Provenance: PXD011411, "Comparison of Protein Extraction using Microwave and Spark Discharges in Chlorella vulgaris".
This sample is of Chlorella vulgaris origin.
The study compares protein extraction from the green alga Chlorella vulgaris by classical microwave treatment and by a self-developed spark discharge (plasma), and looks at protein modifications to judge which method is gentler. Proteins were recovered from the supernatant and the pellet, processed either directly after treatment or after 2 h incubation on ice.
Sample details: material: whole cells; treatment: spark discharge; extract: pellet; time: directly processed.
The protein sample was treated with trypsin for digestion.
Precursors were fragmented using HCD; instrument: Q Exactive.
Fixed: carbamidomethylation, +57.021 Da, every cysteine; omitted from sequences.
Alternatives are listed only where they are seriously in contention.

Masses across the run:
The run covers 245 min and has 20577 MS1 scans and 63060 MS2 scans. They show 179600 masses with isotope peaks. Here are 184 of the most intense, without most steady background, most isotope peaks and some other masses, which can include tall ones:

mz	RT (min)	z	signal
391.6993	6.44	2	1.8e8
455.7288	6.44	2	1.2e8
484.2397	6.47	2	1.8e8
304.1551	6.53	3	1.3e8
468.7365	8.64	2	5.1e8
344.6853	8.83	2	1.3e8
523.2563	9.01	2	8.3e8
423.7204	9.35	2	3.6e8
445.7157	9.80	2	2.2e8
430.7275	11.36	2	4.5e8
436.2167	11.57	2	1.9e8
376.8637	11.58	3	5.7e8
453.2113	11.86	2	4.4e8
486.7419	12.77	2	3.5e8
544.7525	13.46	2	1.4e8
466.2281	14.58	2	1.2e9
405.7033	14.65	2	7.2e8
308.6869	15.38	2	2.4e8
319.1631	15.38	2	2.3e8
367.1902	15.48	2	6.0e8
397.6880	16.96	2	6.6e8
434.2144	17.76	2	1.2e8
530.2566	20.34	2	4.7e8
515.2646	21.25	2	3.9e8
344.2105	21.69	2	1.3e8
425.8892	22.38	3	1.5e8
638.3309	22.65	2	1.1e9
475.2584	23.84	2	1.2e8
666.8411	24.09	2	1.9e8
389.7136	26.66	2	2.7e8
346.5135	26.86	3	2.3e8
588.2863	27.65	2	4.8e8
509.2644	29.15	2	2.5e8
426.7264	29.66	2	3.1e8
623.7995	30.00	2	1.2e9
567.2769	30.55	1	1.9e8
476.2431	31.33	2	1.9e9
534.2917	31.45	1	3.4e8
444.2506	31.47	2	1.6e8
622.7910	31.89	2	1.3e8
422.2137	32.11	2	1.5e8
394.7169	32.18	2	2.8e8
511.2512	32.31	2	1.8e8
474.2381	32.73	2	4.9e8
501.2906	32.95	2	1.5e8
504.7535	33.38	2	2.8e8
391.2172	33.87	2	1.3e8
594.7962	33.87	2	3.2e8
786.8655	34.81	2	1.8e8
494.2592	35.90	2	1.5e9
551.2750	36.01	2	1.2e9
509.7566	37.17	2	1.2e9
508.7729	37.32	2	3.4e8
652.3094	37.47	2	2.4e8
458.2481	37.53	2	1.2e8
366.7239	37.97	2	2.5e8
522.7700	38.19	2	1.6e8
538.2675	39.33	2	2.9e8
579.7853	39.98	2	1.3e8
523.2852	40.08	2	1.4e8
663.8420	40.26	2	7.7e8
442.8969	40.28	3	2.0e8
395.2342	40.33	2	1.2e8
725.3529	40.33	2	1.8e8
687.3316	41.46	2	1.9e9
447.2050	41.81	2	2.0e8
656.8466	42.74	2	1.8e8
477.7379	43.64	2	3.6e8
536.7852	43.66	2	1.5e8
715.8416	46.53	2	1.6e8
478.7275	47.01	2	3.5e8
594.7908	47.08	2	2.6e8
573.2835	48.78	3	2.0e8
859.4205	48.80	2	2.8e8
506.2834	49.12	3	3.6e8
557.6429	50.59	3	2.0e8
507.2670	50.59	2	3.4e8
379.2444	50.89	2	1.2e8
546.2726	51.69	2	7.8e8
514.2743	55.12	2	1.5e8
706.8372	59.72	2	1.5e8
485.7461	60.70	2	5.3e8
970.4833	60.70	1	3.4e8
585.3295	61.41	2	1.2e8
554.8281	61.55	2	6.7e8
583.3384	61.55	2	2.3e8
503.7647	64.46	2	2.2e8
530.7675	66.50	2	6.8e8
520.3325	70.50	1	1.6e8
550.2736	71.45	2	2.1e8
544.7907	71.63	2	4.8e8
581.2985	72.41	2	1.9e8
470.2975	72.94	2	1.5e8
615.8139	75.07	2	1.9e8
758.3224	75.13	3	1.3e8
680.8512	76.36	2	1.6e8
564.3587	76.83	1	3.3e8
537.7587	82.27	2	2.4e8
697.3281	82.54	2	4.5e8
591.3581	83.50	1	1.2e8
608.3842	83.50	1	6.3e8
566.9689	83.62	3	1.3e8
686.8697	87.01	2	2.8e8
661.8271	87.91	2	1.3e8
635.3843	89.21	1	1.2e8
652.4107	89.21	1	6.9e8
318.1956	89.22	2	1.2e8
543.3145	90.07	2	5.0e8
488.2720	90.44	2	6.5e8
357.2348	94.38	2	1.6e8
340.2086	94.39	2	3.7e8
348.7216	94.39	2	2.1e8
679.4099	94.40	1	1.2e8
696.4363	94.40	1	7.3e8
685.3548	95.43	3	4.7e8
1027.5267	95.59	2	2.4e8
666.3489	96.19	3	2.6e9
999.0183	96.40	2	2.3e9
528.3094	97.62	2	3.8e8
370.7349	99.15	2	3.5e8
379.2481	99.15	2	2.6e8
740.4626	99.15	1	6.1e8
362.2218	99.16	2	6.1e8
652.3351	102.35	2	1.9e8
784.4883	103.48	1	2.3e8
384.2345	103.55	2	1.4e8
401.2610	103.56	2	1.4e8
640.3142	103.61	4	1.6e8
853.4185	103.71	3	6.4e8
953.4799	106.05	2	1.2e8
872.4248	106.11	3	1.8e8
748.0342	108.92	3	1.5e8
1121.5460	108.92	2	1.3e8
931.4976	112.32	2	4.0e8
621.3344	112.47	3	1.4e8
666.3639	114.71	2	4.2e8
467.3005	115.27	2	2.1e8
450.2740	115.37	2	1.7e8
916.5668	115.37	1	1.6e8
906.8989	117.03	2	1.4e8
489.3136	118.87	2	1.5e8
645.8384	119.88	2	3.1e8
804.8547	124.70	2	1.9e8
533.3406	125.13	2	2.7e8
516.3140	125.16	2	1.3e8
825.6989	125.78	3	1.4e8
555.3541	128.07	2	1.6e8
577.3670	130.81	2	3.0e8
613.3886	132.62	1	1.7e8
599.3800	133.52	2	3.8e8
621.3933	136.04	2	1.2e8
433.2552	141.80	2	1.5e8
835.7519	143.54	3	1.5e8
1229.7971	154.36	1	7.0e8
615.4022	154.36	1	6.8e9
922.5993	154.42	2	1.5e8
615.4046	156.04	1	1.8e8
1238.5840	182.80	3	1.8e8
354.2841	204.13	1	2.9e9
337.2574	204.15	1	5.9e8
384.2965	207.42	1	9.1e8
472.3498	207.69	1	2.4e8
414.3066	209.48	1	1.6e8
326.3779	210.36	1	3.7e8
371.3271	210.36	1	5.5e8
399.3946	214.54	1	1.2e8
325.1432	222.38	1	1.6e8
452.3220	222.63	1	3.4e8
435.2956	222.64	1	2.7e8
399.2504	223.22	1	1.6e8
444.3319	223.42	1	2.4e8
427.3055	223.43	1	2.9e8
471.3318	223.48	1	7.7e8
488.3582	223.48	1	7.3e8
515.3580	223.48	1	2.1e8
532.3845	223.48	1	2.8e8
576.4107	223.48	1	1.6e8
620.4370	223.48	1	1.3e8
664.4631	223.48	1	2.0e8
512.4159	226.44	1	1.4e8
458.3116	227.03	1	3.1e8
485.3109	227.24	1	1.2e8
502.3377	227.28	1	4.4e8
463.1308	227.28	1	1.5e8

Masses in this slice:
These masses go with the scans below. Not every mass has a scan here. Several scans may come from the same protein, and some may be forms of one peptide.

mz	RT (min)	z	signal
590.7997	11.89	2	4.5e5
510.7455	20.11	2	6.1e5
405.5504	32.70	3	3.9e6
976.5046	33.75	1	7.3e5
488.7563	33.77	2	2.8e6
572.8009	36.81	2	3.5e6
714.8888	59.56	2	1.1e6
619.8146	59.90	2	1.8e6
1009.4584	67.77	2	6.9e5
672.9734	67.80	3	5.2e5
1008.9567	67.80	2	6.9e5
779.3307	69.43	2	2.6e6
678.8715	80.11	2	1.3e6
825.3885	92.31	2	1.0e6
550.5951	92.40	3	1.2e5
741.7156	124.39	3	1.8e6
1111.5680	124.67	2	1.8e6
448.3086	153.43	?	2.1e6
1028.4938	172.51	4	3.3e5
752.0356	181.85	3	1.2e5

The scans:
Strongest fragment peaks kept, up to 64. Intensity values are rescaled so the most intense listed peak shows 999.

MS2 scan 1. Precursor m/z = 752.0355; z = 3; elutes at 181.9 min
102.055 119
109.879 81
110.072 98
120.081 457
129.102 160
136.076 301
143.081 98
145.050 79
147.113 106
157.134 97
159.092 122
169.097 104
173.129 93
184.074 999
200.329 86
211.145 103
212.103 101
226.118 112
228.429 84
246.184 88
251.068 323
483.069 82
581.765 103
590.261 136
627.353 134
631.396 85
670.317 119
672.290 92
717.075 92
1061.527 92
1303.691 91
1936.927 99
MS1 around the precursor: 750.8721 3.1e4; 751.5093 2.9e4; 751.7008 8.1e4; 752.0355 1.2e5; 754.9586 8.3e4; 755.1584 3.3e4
Top hit: no reliable match

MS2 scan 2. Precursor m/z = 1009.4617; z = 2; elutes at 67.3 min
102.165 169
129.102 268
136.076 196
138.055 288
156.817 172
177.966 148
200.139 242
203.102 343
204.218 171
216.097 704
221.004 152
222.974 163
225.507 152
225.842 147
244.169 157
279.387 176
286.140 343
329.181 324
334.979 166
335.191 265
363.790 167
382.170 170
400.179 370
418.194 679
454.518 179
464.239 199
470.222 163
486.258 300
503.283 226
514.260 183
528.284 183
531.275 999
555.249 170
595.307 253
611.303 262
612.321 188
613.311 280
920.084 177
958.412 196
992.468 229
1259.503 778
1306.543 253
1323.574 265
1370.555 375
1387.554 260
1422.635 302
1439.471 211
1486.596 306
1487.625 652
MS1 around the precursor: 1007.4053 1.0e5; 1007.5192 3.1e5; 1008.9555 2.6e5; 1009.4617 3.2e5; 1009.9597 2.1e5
Top hit: TTTNIVQGDEAM[+15.9949]EFETSK with an M+1 precursor
Confidence in the match: 0.99
Explained peaks: 335.191 -> y3; 464.239 -> y4; 611.303 -> y5; 958.412 -> y8; 1259.503 -> y11; 1387.554 -> y12; 203.102 -> b2; 418.194 -> b4; 531.275 -> b5; 129.102 -> y1-H2O; 1370.555 -> y12-NH3; 1422.635 -> y13-CH4SO; 286.140 -> b3-H2O; 400.179 -> b4-H2O; 514.260 -> b5-NH3; 613.311 -> b6-NH3; 503.283 -> a5; 216.097 -> int. TN; 329.181 -> int. TNI

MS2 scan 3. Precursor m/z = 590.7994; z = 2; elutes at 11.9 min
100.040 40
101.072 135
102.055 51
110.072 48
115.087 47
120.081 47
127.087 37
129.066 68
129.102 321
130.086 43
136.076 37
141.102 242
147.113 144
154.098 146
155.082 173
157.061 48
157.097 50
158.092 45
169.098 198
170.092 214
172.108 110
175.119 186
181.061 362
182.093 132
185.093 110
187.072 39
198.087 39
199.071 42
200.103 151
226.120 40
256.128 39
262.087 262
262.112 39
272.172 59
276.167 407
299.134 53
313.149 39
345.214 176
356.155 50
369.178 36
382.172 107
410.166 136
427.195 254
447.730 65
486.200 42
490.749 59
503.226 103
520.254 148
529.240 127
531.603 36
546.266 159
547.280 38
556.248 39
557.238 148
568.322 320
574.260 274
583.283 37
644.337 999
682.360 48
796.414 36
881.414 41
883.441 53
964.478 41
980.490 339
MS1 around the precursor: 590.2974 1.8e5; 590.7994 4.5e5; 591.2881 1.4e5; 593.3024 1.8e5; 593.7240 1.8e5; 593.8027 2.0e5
Top hit: QAPSNNPAGAPR with an M+1 precursor
Confidence in the match: 0.99
Explained peaks: 175.119 -> y1; 272.172 -> y2; 568.322 -> y6; 682.360 -> y7; 796.414 -> y8; 883.441 -> y9; 980.490 -> y10; 490.749 -> y10++; 200.103 -> b2; 158.092 -> y1-NH3; 182.093 -> b2-H2O; 101.072 -> a1; 172.108 -> a2; 226.120 -> int. PAG; 256.128 -> int. APS; 299.134 -> int. PSN

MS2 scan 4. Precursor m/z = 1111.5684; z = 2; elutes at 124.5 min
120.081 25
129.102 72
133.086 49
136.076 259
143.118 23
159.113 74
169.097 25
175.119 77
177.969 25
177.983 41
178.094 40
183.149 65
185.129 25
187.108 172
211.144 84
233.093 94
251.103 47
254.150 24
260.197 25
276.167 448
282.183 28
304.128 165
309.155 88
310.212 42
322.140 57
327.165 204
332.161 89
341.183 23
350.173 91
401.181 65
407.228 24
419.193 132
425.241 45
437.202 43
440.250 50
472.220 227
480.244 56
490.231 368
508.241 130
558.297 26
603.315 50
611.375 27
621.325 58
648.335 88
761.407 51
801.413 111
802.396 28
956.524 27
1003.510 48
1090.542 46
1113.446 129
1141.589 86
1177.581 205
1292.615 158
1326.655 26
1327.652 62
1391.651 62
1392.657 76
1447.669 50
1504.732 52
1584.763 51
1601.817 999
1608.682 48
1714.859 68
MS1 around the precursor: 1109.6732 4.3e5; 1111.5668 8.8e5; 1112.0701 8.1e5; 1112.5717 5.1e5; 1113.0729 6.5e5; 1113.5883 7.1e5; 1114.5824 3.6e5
Top hit: SVYSAIPLVDSSGNALGSLDTR
Confidence in the match: 0.99
Explained peaks: 175.119 -> y1; 276.167 -> y2; 648.335 -> y6; 761.407 -> y7; 1003.510 -> y10; 1090.542 -> y11; 1177.581 -> y12; 1292.615 -> y13; 1391.651 -> y14; 1504.732 -> y15; 1601.817 -> y16; 801.413 -> y16++; 187.108 -> b2; 350.173 -> b3; 437.202 -> b4; 508.241 -> b5; 621.325 -> b6; 1584.763 -> y16-NH3; 169.097 -> b2-H2O; 332.161 -> b3-H2O; 419.193 -> b4-H2O; 490.231 -> b5-H2O; 603.315 -> b6-H2O; 159.113 -> a2; 480.244 -> a5; 183.149 -> int. IP-CO; 185.129 -> int. AI; 211.144 -> int. IP; 233.093 -> int. YS-H2O; 251.103 -> int. YS; 282.183 -> int. AIP; 304.128 -> int. YSA-H2O; 310.212 -> int. PLV; 322.140 -> int. YSA; 425.241 -> int. PLVD; 136.076 -> immonium Y; 1392.657 -> y14 13C

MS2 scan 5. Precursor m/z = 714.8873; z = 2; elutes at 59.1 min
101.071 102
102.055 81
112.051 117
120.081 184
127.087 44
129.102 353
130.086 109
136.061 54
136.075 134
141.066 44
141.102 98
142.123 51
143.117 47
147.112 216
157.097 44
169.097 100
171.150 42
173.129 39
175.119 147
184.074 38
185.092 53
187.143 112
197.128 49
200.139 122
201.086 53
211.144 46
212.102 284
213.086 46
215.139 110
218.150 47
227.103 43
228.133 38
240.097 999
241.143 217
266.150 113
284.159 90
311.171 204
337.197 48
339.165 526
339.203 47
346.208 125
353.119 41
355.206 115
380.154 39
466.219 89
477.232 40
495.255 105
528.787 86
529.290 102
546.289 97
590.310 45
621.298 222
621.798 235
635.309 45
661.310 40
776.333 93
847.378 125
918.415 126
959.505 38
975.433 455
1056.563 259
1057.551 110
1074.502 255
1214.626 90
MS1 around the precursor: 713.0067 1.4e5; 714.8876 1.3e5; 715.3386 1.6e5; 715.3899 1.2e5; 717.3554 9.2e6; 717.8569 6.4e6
Top hit: ITSAPLQQLQSDK
Confidence in the match: 0.99
Explained peaks: 147.112 -> y1; 477.232 -> y4; 590.310 -> y5; 959.505 -> y8; 1056.563 -> y9; 528.787 -> y9++; 1214.626 -> y11; 215.139 -> b2; 129.102 -> y1-H2O; 130.086 -> y1-NH3; 197.128 -> b2-H2O; 284.159 -> b3-H2O; 187.143 -> a2; 101.071 -> immonium Q; 529.290 -> y9++ 13C

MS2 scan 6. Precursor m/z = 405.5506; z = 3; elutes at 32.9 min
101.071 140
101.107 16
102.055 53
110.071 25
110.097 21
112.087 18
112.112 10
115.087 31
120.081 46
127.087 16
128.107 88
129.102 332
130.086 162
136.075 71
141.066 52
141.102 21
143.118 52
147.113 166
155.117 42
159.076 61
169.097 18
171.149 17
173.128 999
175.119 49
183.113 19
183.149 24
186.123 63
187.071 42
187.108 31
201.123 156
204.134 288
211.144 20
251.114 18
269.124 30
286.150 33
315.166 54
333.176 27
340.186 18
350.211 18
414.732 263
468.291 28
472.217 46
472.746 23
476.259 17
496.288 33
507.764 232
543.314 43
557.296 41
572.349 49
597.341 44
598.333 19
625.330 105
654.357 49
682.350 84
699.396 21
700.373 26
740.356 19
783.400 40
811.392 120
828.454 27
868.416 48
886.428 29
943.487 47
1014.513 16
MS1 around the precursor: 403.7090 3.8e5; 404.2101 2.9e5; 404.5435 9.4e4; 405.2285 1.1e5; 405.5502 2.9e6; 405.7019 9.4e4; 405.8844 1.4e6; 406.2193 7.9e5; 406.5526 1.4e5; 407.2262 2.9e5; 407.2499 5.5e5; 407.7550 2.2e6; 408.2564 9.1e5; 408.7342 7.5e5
Top hit: TVADERPLEGK
Confidence in the match: 0.99
Explained peaks: 147.113 -> y1; 204.134 -> y2; 333.176 -> y3; 543.314 -> y5; 350.211 -> y6++; 828.454 -> y7; 414.732 -> y7++; 943.487 -> y8; 1014.513 -> y9; 507.764 -> y9++; 557.296 -> y10++; 201.123 -> b2; 129.102 -> y1-H2O; 130.086 -> y1-NH3; 186.123 -> y2-H2O; 187.108 -> y2-NH3; 315.166 -> y3-H2O; 183.113 -> b2-H2O; 173.128 -> a2; 159.076 -> int. AD-CO; 183.149 -> int. PL-CO; 187.071 -> int. AD; 211.144 -> int. PL; 286.150 -> int. ER; 340.186 -> int. PLE; 472.217 -> int. ADER; 496.288 -> int. ERPL; 101.107 -> immonium K; 102.055 -> immonium E; 112.087 -> immonium R-NH3

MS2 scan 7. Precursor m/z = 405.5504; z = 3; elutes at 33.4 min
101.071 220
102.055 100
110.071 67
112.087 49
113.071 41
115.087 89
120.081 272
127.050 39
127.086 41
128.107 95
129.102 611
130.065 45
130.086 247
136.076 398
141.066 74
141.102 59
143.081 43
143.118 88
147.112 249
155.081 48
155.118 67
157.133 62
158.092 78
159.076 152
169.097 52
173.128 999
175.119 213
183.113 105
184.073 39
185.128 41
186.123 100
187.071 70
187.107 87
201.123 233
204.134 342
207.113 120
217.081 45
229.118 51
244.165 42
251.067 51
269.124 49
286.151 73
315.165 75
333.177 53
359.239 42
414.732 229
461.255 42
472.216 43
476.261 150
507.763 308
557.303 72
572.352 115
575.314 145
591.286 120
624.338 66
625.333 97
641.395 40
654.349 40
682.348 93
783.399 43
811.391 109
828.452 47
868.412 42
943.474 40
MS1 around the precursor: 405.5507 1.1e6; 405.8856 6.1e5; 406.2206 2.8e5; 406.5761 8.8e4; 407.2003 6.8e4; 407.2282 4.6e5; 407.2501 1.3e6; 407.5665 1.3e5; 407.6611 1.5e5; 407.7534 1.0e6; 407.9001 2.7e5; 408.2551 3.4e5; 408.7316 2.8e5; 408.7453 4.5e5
The same precursor as scan 6. Shared peaks include scan 6's y1, y2, y3, y7, y7++, y8, y9++ and y10++.
Top hit: TVADERPLEGK
Confidence in the match: 0.99
Explained peaks: 147.112 -> y1; 204.134 -> y2; 333.177 -> y3; 828.452 -> y7; 414.732 -> y7++; 943.474 -> y8; 507.763 -> y9++; 557.303 -> y10++; 201.123 -> b2; 129.102 -> y1-H2O; 130.086 -> y1-NH3; 186.123 -> y2-H2O; 187.107 -> y2-NH3; 315.165 -> y3-H2O; 183.113 -> b2-H2O; 173.128 -> a2; 244.165 -> a3; 472.216 -> int. ADER; 102.055 -> immonium E; 112.087 -> immonium R-NH3

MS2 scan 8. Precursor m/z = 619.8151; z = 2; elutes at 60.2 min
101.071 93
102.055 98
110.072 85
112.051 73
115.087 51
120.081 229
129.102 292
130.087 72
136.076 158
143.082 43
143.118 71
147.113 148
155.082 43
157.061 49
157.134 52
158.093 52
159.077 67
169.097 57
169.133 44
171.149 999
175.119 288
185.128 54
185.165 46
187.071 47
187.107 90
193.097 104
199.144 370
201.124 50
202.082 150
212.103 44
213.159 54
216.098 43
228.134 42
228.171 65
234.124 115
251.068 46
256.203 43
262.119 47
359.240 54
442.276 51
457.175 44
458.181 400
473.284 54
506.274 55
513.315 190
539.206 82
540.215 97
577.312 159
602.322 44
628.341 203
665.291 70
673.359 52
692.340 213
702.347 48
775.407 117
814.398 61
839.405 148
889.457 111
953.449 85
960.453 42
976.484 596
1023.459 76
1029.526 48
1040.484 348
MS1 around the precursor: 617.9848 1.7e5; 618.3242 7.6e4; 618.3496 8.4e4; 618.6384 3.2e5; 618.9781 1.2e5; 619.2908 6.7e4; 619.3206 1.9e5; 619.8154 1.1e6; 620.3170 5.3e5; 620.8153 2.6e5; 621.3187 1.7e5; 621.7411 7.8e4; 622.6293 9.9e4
Top hit: VVSNFDAM[+15.9949]ALR
Confidence in the match: 0.99
Explained peaks: 175.119 -> y1; 359.240 -> y3; 506.274 -> y4; 577.312 -> y5; 692.340 -> y6; 839.405 -> y7; 953.449 -> y8; 1040.484 -> y9; 199.144 -> b2; 158.093 -> y1-NH3; 442.276 -> y4-CH4SO; 513.315 -> y5-CH4SO; 628.341 -> y6-CH4SO; 775.407 -> y7-CH4SO; 889.457 -> y8-CH4SO; 976.484 -> y9-CH4SO; 1023.459 -> y9-NH3; 171.149 -> a2; 120.081 -> immonium F

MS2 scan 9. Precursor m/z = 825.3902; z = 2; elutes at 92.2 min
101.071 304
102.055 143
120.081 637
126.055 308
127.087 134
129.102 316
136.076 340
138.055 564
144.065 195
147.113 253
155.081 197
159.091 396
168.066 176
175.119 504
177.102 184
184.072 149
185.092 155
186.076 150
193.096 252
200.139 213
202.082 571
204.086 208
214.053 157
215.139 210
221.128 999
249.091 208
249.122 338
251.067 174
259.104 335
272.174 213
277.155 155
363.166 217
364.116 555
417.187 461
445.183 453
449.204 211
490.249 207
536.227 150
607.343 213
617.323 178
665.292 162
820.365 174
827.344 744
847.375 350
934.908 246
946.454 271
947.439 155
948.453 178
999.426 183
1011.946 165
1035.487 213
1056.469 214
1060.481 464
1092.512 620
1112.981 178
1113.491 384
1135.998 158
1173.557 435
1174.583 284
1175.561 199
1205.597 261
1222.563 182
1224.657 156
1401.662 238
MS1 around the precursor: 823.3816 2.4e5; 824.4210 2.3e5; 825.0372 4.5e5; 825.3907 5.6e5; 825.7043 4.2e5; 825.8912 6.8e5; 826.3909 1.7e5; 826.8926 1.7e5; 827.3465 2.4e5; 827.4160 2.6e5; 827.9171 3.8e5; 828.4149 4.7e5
Top hit: TM[+15.9949]DILNVDDAELER
Confidence in the match: 0.99
Explained peaks: 175.119 -> y1; 617.323 -> y5; 847.375 -> y7; 946.454 -> y8; 1060.481 -> y9; 1173.557 -> y10; 1401.662 -> y12; 249.091 -> b2; 364.116 -> b3; 185.092 -> b2-CH4SO; 102.055 -> immonium E

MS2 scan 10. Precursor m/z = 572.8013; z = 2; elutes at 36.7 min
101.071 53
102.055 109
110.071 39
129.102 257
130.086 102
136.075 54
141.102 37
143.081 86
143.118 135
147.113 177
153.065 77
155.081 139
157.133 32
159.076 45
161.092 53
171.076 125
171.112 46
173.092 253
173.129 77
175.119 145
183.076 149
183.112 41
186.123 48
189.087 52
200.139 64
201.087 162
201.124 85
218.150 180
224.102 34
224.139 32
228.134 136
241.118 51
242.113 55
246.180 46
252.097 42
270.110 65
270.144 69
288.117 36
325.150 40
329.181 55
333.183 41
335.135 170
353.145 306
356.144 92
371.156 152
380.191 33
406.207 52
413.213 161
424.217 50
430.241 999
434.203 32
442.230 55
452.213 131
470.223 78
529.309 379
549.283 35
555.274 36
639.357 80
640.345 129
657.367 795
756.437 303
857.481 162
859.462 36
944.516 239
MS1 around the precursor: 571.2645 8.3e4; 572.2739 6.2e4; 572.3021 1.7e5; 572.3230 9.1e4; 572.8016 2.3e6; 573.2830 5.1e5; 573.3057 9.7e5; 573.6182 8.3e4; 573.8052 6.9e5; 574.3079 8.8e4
Top hit: EASTVQVPGTR
Confidence in the match: 0.99
Explained peaks: 175.119 -> y1; 430.241 -> y4; 529.309 -> y5; 657.367 -> y6; 756.437 -> y7; 857.481 -> y8; 944.516 -> y9; 201.087 -> b2; 288.117 -> b3; 413.213 -> y4-NH3; 639.357 -> y6-H2O; 640.345 -> y6-NH3; 183.076 -> b2-H2O; 270.110 -> b3-H2O; 371.156 -> b4-H2O; 470.223 -> b5-H2O; 102.055 -> a1; 173.092 -> a2; 155.081 -> int. PG; 159.076 -> int. AS; 161.092 -> int. ST-CO; 171.076 -> int. ST-H2O; 173.129 -> int. TV-CO; 183.112 -> int. TV-H2O; 189.087 -> int. ST; 200.139 -> int. VQ-CO; 201.124 -> int. TV; 228.134 -> int. VQ; 329.181 -> int. TVQ; 101.071 -> immonium Q

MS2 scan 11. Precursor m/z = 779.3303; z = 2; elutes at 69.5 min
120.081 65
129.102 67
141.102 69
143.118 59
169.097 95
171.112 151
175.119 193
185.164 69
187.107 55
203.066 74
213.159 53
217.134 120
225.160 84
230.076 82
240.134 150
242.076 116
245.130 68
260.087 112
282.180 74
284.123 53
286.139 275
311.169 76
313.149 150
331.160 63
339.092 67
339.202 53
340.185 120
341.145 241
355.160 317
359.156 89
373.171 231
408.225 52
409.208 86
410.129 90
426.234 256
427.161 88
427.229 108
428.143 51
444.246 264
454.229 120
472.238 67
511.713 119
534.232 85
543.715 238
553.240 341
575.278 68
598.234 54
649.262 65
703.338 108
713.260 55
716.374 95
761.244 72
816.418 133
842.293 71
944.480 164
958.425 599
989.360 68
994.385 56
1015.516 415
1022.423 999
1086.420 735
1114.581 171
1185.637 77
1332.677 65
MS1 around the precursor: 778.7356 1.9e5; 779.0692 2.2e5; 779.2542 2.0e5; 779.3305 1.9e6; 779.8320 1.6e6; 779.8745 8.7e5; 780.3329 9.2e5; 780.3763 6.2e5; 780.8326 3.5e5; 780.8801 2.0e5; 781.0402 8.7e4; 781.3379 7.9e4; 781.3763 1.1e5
Top hit: LGDSVPFEDM[+15.9949]M[+15.9949]ER
Confidence in the match: 0.99
Explained peaks: 175.119 -> y1; 598.234 -> y4; 713.260 -> y5; 842.293 -> y6; 989.360 -> y7; 1086.420 -> y8; 543.715 -> y8++; 171.112 -> b2; 286.139 -> b3; 373.171 -> b4; 472.238 -> b5; 534.232 -> y4-CH4SO; 649.262 -> y5-CH4SO; 1022.423 -> y8-CH4SO; 511.713 -> y8-CH4SO++; 355.160 -> b4-H2O; 454.229 -> b5-H2O; 143.118 -> a2; 444.246 -> a5; 242.076 -> int. GDS-H2O; 260.087 -> int. GDS; 359.156 -> int. GDSV; 120.081 -> immonium F
Likely interfering peptide: DNGSAVAQLQAEAER, 2+, precursor 779.88. Ions: 230.076 -> b2; 575.278 -> y5; 703.338 -> y6; 816.418 -> y7; 944.480 -> y8; 1015.516 -> y9; 1114.581 -> y10

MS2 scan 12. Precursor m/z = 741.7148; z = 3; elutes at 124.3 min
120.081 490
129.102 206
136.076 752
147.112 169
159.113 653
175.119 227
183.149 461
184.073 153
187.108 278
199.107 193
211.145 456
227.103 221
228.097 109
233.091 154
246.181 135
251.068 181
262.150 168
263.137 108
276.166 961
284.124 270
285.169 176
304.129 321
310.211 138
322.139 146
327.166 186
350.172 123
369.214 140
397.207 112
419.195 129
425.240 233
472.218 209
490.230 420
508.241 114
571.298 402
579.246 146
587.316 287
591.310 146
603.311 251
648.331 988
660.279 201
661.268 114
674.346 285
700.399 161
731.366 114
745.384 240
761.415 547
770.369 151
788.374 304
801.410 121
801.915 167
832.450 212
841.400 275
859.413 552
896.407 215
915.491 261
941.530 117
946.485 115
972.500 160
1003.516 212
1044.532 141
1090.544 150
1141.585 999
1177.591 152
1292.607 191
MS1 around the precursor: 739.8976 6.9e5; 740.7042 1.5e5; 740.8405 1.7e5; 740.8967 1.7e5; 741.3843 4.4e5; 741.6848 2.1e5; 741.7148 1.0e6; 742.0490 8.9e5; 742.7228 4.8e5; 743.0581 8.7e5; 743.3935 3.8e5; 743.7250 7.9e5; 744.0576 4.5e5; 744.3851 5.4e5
Top hit: SVYSAIPLVDSSGNALGSLDTR with an M+1 precursor
Confidence in the match: 0.99
Explained peaks: 175.119 -> y1; 276.166 -> y2; 591.310 -> y5; 648.331 -> y6; 761.415 -> y7; 832.450 -> y8; 1003.516 -> y10; 1090.544 -> y11; 1292.607 -> y13; 801.410 -> y16++; 187.108 -> b2; 350.172 -> b3; 508.241 -> b5; 419.195 -> b4-H2O; 490.230 -> b5-H2O; 603.311 -> b6-H2O; 159.113 -> a2; 304.129 -> int. YSA-H2O; 310.211 -> int. PLV; 322.139 -> int. YSA; 369.214 -> int. SAIP; 425.240 -> int. PLVD; 136.076 -> immonium Y; 801.915 -> y16++ 13C

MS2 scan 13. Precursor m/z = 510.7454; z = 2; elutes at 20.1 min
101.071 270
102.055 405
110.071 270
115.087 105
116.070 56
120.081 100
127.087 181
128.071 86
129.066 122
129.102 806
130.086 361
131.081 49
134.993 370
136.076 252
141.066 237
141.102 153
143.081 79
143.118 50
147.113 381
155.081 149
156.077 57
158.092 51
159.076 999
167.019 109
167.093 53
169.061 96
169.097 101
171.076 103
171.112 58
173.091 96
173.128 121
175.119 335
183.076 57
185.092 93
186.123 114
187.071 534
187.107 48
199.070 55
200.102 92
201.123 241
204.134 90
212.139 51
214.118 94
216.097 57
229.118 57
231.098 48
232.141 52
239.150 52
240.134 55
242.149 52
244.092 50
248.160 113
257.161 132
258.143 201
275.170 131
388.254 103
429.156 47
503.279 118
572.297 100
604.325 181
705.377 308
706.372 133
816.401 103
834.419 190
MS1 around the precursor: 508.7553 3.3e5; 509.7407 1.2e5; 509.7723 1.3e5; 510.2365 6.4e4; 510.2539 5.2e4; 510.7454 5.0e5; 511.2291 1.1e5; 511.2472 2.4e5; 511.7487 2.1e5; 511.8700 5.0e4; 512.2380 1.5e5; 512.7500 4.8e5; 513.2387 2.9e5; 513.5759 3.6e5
Top hit: DAETTDIQK
Confidence in the match: 0.99
Explained peaks: 147.113 -> y1; 275.170 -> y2; 388.254 -> y3; 503.279 -> y4; 604.325 -> y5; 705.377 -> y6; 834.419 -> y7; 187.071 -> b2; 129.102 -> y1-H2O; 130.086 -> y1-NH3; 257.161 -> y2-H2O; 258.143 -> y2-NH3; 816.401 -> y7-H2O; 169.061 -> b2-H2O; 159.076 -> a2; 101.071 -> immonium Q; 102.055 -> immonium E

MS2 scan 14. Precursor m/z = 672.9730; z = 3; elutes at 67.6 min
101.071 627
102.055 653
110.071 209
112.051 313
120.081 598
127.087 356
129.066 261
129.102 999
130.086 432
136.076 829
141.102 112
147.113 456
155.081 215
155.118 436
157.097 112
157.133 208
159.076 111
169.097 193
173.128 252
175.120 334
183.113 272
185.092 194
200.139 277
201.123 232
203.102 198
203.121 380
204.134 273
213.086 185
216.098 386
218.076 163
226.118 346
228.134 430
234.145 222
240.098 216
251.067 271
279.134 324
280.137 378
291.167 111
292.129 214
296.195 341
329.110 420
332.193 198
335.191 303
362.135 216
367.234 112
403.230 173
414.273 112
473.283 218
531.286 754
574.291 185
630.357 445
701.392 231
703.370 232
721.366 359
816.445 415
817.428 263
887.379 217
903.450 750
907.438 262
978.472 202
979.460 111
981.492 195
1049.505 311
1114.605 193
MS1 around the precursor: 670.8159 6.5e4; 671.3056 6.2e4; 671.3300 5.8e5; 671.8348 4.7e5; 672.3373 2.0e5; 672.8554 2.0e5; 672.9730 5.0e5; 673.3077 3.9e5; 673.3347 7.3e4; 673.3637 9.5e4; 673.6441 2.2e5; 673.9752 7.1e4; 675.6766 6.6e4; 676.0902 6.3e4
Top hit: TTTNIVQGDEAM[+15.9949]EFETSK
Confidence in the match: 0.90
Explained peaks: 147.113 -> y1; 234.145 -> y2; 335.191 -> y3; 887.379 -> y7; 203.102 -> b2; 531.286 -> b5; 630.357 -> b6; 129.102 -> y1-H2O; 130.086 -> y1-NH3; 185.092 -> b2-H2O; 101.071 -> immonium Q; 102.055 -> immonium E; 120.081 -> immonium F

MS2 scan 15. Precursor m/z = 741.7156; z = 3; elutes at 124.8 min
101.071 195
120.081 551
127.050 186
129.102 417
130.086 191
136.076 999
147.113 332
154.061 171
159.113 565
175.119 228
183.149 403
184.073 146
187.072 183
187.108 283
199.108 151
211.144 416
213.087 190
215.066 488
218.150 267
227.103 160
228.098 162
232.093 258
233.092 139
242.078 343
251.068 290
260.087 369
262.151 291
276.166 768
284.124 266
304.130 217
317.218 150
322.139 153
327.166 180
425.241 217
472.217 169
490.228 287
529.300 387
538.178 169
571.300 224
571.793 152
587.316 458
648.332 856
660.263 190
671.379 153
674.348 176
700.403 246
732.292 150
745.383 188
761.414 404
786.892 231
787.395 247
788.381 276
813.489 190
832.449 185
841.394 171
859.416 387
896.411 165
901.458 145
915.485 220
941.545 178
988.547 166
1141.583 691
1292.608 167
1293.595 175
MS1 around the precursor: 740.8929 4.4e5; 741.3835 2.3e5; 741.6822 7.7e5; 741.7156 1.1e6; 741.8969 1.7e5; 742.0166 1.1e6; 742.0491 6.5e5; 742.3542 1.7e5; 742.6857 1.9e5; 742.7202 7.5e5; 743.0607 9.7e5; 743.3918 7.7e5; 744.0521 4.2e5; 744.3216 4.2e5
Top hit: SVYSAIPLVDSSGNALGSLDTR with an M+1 precursor
Confidence in the match: 0.90
Explained peaks: 175.119 -> y1; 276.166 -> y2; 648.332 -> y6; 761.414 -> y7; 832.449 -> y8; 1292.608 -> y13; 187.108 -> b2; 490.228 -> b5-H2O; 159.113 -> a2; 232.093 -> int. SSG; 304.130 -> int. YSA-H2O; 322.139 -> int. YSA; 425.241 -> int. PLVD; 136.076 -> immonium Y

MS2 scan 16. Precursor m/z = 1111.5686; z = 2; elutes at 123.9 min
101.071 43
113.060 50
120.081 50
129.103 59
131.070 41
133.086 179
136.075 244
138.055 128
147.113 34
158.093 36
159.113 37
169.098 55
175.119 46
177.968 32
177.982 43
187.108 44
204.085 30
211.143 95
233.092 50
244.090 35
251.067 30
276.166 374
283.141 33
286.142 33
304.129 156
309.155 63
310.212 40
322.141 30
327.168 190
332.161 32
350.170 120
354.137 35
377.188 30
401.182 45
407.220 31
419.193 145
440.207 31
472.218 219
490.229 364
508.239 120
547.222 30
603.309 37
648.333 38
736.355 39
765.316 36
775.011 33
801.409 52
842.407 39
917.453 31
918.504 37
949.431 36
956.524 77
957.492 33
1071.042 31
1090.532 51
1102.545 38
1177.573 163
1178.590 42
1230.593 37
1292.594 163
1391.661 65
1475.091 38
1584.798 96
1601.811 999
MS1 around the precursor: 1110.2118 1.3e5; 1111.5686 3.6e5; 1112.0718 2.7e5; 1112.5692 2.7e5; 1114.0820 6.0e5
The same precursor as scan 4. The peaks in common include scan 4's y2, y6, y11, y12, y13, y14, y16 and y16++.
Top hit: SVYSAIPLVDSSGNALGSLDTR
Confidence in the match: 0.99
Explained peaks: 175.119 -> y1; 276.166 -> y2; 648.333 -> y6; 1090.532 -> y11; 1177.573 -> y12; 1292.594 -> y13; 1391.661 -> y14; 1601.811 -> y16; 801.409 -> y16++; 187.108 -> b2; 350.170 -> b3; 508.239 -> b5; 158.093 -> y1-NH3; 1584.798 -> y16-NH3; 169.098 -> b2-H2O; 332.161 -> b3-H2O; 419.193 -> b4-H2O; 490.229 -> b5-H2O; 603.309 -> b6-H2O; 159.113 -> a2; 1102.545 -> prec-H2O++; 211.143 -> int. IP; 304.129 -> int. YSA-H2O; 310.212 -> int. PLV; 322.141 -> int. YSA; 136.075 -> immonium Y

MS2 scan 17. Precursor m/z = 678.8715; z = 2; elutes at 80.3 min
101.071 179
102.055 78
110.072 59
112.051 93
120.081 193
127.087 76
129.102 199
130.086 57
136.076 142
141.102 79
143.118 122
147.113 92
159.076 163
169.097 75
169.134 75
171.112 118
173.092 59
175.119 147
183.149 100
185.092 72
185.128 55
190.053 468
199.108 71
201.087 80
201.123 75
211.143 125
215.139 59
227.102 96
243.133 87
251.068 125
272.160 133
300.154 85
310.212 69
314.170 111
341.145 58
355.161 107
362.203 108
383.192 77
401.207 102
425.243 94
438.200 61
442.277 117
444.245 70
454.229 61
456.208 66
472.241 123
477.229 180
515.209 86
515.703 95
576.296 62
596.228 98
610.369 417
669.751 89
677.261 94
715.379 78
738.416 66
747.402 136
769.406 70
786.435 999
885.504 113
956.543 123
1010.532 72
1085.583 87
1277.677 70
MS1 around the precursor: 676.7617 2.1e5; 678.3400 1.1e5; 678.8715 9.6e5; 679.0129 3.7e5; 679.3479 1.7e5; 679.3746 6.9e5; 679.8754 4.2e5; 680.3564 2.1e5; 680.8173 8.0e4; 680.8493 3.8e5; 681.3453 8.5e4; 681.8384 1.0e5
Top hit: TGLEAVPLVDNTK
Confidence in the match: 0.99
Explained peaks: 147.113 -> y1; 362.203 -> y3; 477.229 -> y4; 576.296 -> y5; 786.435 -> y7; 885.504 -> y8; 956.543 -> y9; 1085.583 -> y10; 159.076 -> b2; 272.160 -> b3; 401.207 -> b4; 472.241 -> b5; 129.102 -> y1-H2O; 130.086 -> y1-NH3; 769.406 -> y7-NH3; 383.192 -> b4-H2O; 454.229 -> b5-H2O; 444.245 -> a5; 300.154 -> int. GLE; 310.212 -> int. VPL; 314.170 -> int. LEA; 102.055 -> immonium E

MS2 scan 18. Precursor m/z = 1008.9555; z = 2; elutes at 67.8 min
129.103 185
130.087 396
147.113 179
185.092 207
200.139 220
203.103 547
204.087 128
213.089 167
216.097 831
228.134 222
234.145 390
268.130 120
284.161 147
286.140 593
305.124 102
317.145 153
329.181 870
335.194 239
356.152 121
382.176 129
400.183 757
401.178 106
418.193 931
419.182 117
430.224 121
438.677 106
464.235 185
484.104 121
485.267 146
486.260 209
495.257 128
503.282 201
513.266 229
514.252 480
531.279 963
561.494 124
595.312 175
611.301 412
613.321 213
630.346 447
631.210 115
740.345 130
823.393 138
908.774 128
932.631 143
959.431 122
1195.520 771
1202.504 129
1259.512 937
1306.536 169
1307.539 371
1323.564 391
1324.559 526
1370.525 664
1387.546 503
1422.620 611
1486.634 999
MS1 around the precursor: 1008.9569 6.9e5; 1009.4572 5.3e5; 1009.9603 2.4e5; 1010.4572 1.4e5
The same neutral mass as scan 14, in a different charge state and at about the same time. Recurring here: that scan's b2, b5, b6, y1, y2 and y3.
Top hit: TTTNIVQGDEAM[+15.9949]EFETSK
Confidence in the match: 0.99
Explained peaks: 147.113 -> y1; 234.145 -> y2; 335.194 -> y3; 464.235 -> y4; 611.301 -> y5; 740.345 -> y6; 1202.504 -> y10; 1259.512 -> y11; 1486.634 -> y13; 203.103 -> b2; 418.193 -> b4; 531.279 -> b5; 630.346 -> b6; 129.103 -> y1-H2O; 130.087 -> y1-NH3; 1195.520 -> y11-CH4SO; 1323.564 -> y12-CH4SO; 1370.525 -> y12-NH3; 185.092 -> b2-H2O; 286.140 -> b3-H2O; 400.183 -> b4-H2O; 513.266 -> b5-H2O; 514.252 -> b5-NH3; 613.321 -> b6-NH3; 503.282 -> a5; 200.139 -> int. NI-CO; 216.097 -> int. TN; 228.134 -> int. NI; 317.145 -> int. TTN; 329.181 -> int. TNI; 1324.559 -> y12-CH4SO 13C

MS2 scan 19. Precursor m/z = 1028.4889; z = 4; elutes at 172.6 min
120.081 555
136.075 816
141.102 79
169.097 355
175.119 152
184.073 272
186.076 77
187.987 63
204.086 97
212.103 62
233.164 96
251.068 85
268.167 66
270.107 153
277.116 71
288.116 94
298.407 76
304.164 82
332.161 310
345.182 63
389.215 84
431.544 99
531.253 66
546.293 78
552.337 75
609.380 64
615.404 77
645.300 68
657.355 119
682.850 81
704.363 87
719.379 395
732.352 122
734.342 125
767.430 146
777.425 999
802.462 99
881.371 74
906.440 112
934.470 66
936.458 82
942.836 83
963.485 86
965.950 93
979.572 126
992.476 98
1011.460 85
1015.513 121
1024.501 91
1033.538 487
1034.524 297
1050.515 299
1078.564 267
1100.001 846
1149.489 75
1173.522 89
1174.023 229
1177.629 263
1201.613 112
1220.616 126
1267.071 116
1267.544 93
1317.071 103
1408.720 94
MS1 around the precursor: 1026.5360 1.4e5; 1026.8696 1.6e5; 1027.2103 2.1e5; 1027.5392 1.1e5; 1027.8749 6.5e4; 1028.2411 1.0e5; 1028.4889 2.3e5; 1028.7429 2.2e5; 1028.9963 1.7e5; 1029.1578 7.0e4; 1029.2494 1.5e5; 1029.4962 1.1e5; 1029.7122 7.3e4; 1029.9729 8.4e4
Top hit: no peptide assigned

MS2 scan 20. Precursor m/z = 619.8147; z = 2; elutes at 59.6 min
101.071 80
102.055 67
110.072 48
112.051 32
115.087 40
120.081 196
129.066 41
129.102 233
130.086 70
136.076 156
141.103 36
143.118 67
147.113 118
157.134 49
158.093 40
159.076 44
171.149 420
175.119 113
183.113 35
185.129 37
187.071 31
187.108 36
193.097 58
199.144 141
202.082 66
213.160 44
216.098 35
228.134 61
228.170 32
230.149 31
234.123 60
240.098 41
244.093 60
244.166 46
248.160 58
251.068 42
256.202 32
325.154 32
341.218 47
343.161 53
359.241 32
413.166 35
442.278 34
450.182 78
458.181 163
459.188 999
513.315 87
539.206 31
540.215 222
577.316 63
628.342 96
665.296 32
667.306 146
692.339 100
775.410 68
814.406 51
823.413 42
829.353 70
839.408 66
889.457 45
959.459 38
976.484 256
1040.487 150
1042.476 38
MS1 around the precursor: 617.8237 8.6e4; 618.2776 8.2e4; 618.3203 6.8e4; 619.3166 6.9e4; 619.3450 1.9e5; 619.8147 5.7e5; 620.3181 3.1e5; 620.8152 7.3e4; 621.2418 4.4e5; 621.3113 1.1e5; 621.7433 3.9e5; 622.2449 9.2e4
The same precursor as scan 8. Shared peaks include that scan's b2, y1, y3, y5, y6, y7 and y9.
Top hit: VVSNFDAM[+15.9949]ALR
Confidence in the match: 0.99
Explained peaks: 175.119 -> y1; 359.241 -> y3; 577.316 -> y5; 692.339 -> y6; 839.408 -> y7; 1040.487 -> y9; 199.144 -> b2; 158.093 -> y1-NH3; 442.278 -> y4-CH4SO; 513.315 -> y5-CH4SO; 628.342 -> y6-CH4SO; 775.410 -> y7-CH4SO; 889.457 -> y8-CH4SO; 976.484 -> y9-CH4SO; 171.149 -> a2; 120.081 -> immonium F

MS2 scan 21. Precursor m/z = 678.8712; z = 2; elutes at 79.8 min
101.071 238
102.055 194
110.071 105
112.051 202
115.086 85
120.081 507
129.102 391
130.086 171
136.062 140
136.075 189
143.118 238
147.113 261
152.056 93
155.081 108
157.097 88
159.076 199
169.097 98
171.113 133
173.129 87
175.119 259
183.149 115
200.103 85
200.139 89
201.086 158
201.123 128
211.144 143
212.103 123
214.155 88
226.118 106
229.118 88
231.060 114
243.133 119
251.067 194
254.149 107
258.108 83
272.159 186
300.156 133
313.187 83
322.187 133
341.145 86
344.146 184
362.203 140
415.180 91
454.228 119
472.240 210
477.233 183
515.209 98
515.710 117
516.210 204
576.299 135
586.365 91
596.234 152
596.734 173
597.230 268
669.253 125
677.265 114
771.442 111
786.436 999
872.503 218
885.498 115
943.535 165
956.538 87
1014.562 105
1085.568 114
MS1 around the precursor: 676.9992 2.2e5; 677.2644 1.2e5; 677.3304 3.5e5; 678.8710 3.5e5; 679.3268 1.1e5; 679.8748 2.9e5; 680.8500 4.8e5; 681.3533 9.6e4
The same precursor as scan 17. Shared peaks include that scan's y1, y3, y4, y5, y7, y8, y9 and y10.
Top hit: TGLEAVPLVDNTK
Confidence in the match: 0.99
Explained peaks: 147.113 -> y1; 362.203 -> y3; 477.233 -> y4; 576.299 -> y5; 786.436 -> y7; 885.498 -> y8; 956.538 -> y9; 1085.568 -> y10; 159.076 -> b2; 272.159 -> b3; 472.240 -> b5; 129.102 -> y1-H2O; 130.086 -> y1-NH3; 254.149 -> b3-H2O; 454.228 -> b5-H2O; 300.156 -> int. GLE; 102.055 -> immonium E

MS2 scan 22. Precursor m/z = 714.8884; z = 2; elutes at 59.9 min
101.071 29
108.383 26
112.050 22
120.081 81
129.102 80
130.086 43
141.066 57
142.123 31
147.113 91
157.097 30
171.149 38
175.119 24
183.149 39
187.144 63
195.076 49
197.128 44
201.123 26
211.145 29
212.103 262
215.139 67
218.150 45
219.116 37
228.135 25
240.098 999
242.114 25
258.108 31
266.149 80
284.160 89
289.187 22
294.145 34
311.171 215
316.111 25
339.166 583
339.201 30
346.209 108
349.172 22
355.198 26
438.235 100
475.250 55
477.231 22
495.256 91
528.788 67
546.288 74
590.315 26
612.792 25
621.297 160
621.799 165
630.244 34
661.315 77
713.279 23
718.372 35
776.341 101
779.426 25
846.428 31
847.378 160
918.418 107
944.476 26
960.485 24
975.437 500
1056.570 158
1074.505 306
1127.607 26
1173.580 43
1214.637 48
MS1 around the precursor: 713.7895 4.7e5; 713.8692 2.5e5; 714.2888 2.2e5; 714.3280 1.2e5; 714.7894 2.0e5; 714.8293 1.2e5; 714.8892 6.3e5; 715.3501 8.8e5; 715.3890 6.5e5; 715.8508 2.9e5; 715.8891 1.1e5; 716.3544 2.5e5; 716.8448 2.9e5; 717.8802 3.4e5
Same precursor as scan 5. Recurring here: scan 5's b2, y1, y4, y5, y9, y9++ and y11.
Top hit: ITSAPLQQLQSDK
Confidence in the match: 0.90
Explained peaks: 147.113 -> y1; 349.172 -> y3; 477.231 -> y4; 590.315 -> y5; 718.372 -> y6; 846.428 -> y7; 1056.570 -> y9; 528.788 -> y9++; 1127.607 -> y10; 1214.637 -> y11; 215.139 -> b2; 129.102 -> y1-H2O; 130.086 -> y1-NH3; 197.128 -> b2-H2O; 284.160 -> b3-H2O; 355.198 -> b4-H2O; 187.144 -> a2; 101.071 -> immonium Q

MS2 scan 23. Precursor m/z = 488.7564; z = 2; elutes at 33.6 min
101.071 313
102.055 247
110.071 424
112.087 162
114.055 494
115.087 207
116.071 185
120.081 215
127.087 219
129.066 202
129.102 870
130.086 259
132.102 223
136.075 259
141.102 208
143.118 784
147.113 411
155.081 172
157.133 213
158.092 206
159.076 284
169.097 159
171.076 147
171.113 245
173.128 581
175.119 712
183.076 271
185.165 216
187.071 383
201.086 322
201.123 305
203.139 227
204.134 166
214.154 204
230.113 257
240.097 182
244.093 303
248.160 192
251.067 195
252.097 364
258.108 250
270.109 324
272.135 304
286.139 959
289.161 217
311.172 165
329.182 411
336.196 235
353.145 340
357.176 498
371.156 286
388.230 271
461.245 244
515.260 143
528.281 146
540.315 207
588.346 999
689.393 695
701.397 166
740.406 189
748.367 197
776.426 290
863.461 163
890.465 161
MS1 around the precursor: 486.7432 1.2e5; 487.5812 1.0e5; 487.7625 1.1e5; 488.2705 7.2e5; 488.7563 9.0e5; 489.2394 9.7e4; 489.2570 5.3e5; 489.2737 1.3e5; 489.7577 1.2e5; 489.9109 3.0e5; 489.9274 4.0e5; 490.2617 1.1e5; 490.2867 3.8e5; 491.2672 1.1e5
Top hit: [+42.0106]-ASSTVTVNR
Confidence in the match: 0.99
Explained peaks: 175.119 -> y1; 289.161 -> y2; 388.230 -> y3; 588.346 -> y5; 689.393 -> y6; 776.426 -> y7; 863.461 -> y8; 114.055 -> b1; 201.086 -> b2; 158.092 -> y1-NH3; 272.135 -> y2-NH3; 336.196 -> y6-H2O++; 183.076 -> b2-H2O; 270.109 -> b3-H2O; 371.156 -> b4-H2O; 112.087 -> immonium R-NH3

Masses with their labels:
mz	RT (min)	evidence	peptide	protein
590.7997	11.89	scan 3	QAPSNNPAGAPR with an M+1 precursor	NADPH-protochlorophyllide oxidoreductase (A0A9D4TTK3)
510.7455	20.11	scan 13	DAETTDIQK	Thylakoid membrane protein (A0A9D4TH95)
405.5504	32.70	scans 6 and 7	TVADERPLEGK	Translocon-associated protein subunit beta (A0A9D4TX18)
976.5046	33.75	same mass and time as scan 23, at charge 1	[+42.0106]-ASSTVTVNR	Uncharacterized protein (A0A9D4TKY7)
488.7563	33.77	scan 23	[+42.0106]-ASSTVTVNR	Uncharacterized protein (A0A9D4TKY7)
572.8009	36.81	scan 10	EASTVQVPGTR	Translocon-associated protein subunit beta (A0A9D4TX18)
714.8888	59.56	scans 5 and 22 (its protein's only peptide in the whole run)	ITSAPLQQLQSDK	Peptidase M24 domain-containing protein (A0A9D4YY20) (rests on one peptide)
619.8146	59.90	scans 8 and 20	VVSNFDAM[+15.9949]ALR	RNA helicase (A0A9D4TM52)
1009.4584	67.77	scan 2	TTTNIVQGDEAM[+15.9949]EFETSK with an M+1 precursor	RNA helicase (A0A9D4TM52)
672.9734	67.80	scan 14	TTTNIVQGDEAM[+15.9949]EFETSK	RNA helicase (A0A9D4TM52)
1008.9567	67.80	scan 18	TTTNIVQGDEAM[+15.9949]EFETSK	RNA helicase (A0A9D4TM52)
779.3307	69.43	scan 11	LGDSVPFEDM[+15.9949]M[+15.9949]ER	Uncharacterized protein (A0A9D4TKY7)
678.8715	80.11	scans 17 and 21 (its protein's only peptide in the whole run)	TGLEAVPLVDNTK	Uncharacterized protein (A0A9D4THS9) (rests on one peptide)
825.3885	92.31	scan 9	TM[+15.9949]DILNVDDAELER	dihydroxy-acid dehydratase (A0A9D4TQX3)
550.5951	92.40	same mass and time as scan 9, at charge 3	TM[+15.9949]DILNVDDAELER	dihydroxy-acid dehydratase (A0A9D4TQX3)
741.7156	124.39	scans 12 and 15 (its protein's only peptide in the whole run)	SVYSAIPLVDSSGNALGSLDTR with an M+1 precursor	Uncharacterized protein (A0A9D4YVF5) (rests on one peptide)
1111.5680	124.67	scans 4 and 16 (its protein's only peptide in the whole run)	SVYSAIPLVDSSGNALGSLDTR	Uncharacterized protein (A0A9D4YVF5) (rests on one peptide)
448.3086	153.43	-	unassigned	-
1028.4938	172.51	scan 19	unassigned	-
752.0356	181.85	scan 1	unassigned	-

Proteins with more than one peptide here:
- Scans 2, 8, 14, 18 and 20: 2 peptides of RNA helicase (D9Q98_005469, A0A9D4TM52). These scans cover residues 7-24 and 28-38 of its 403 residues.
- Scans 6, 7 and 10: 2 peptides of Translocon-associated protein subunit beta (D9Q98_005892, A0A9D4TX18). These scans cover residues 50-60 and 120-130 of its 228 residues.
- Scans 11 and 23: 2 peptides of Uncharacterized protein (D9Q98_007245, A0A9D4TKY7). These scans cover residues 2-10 and 72-84 of its 119 residues.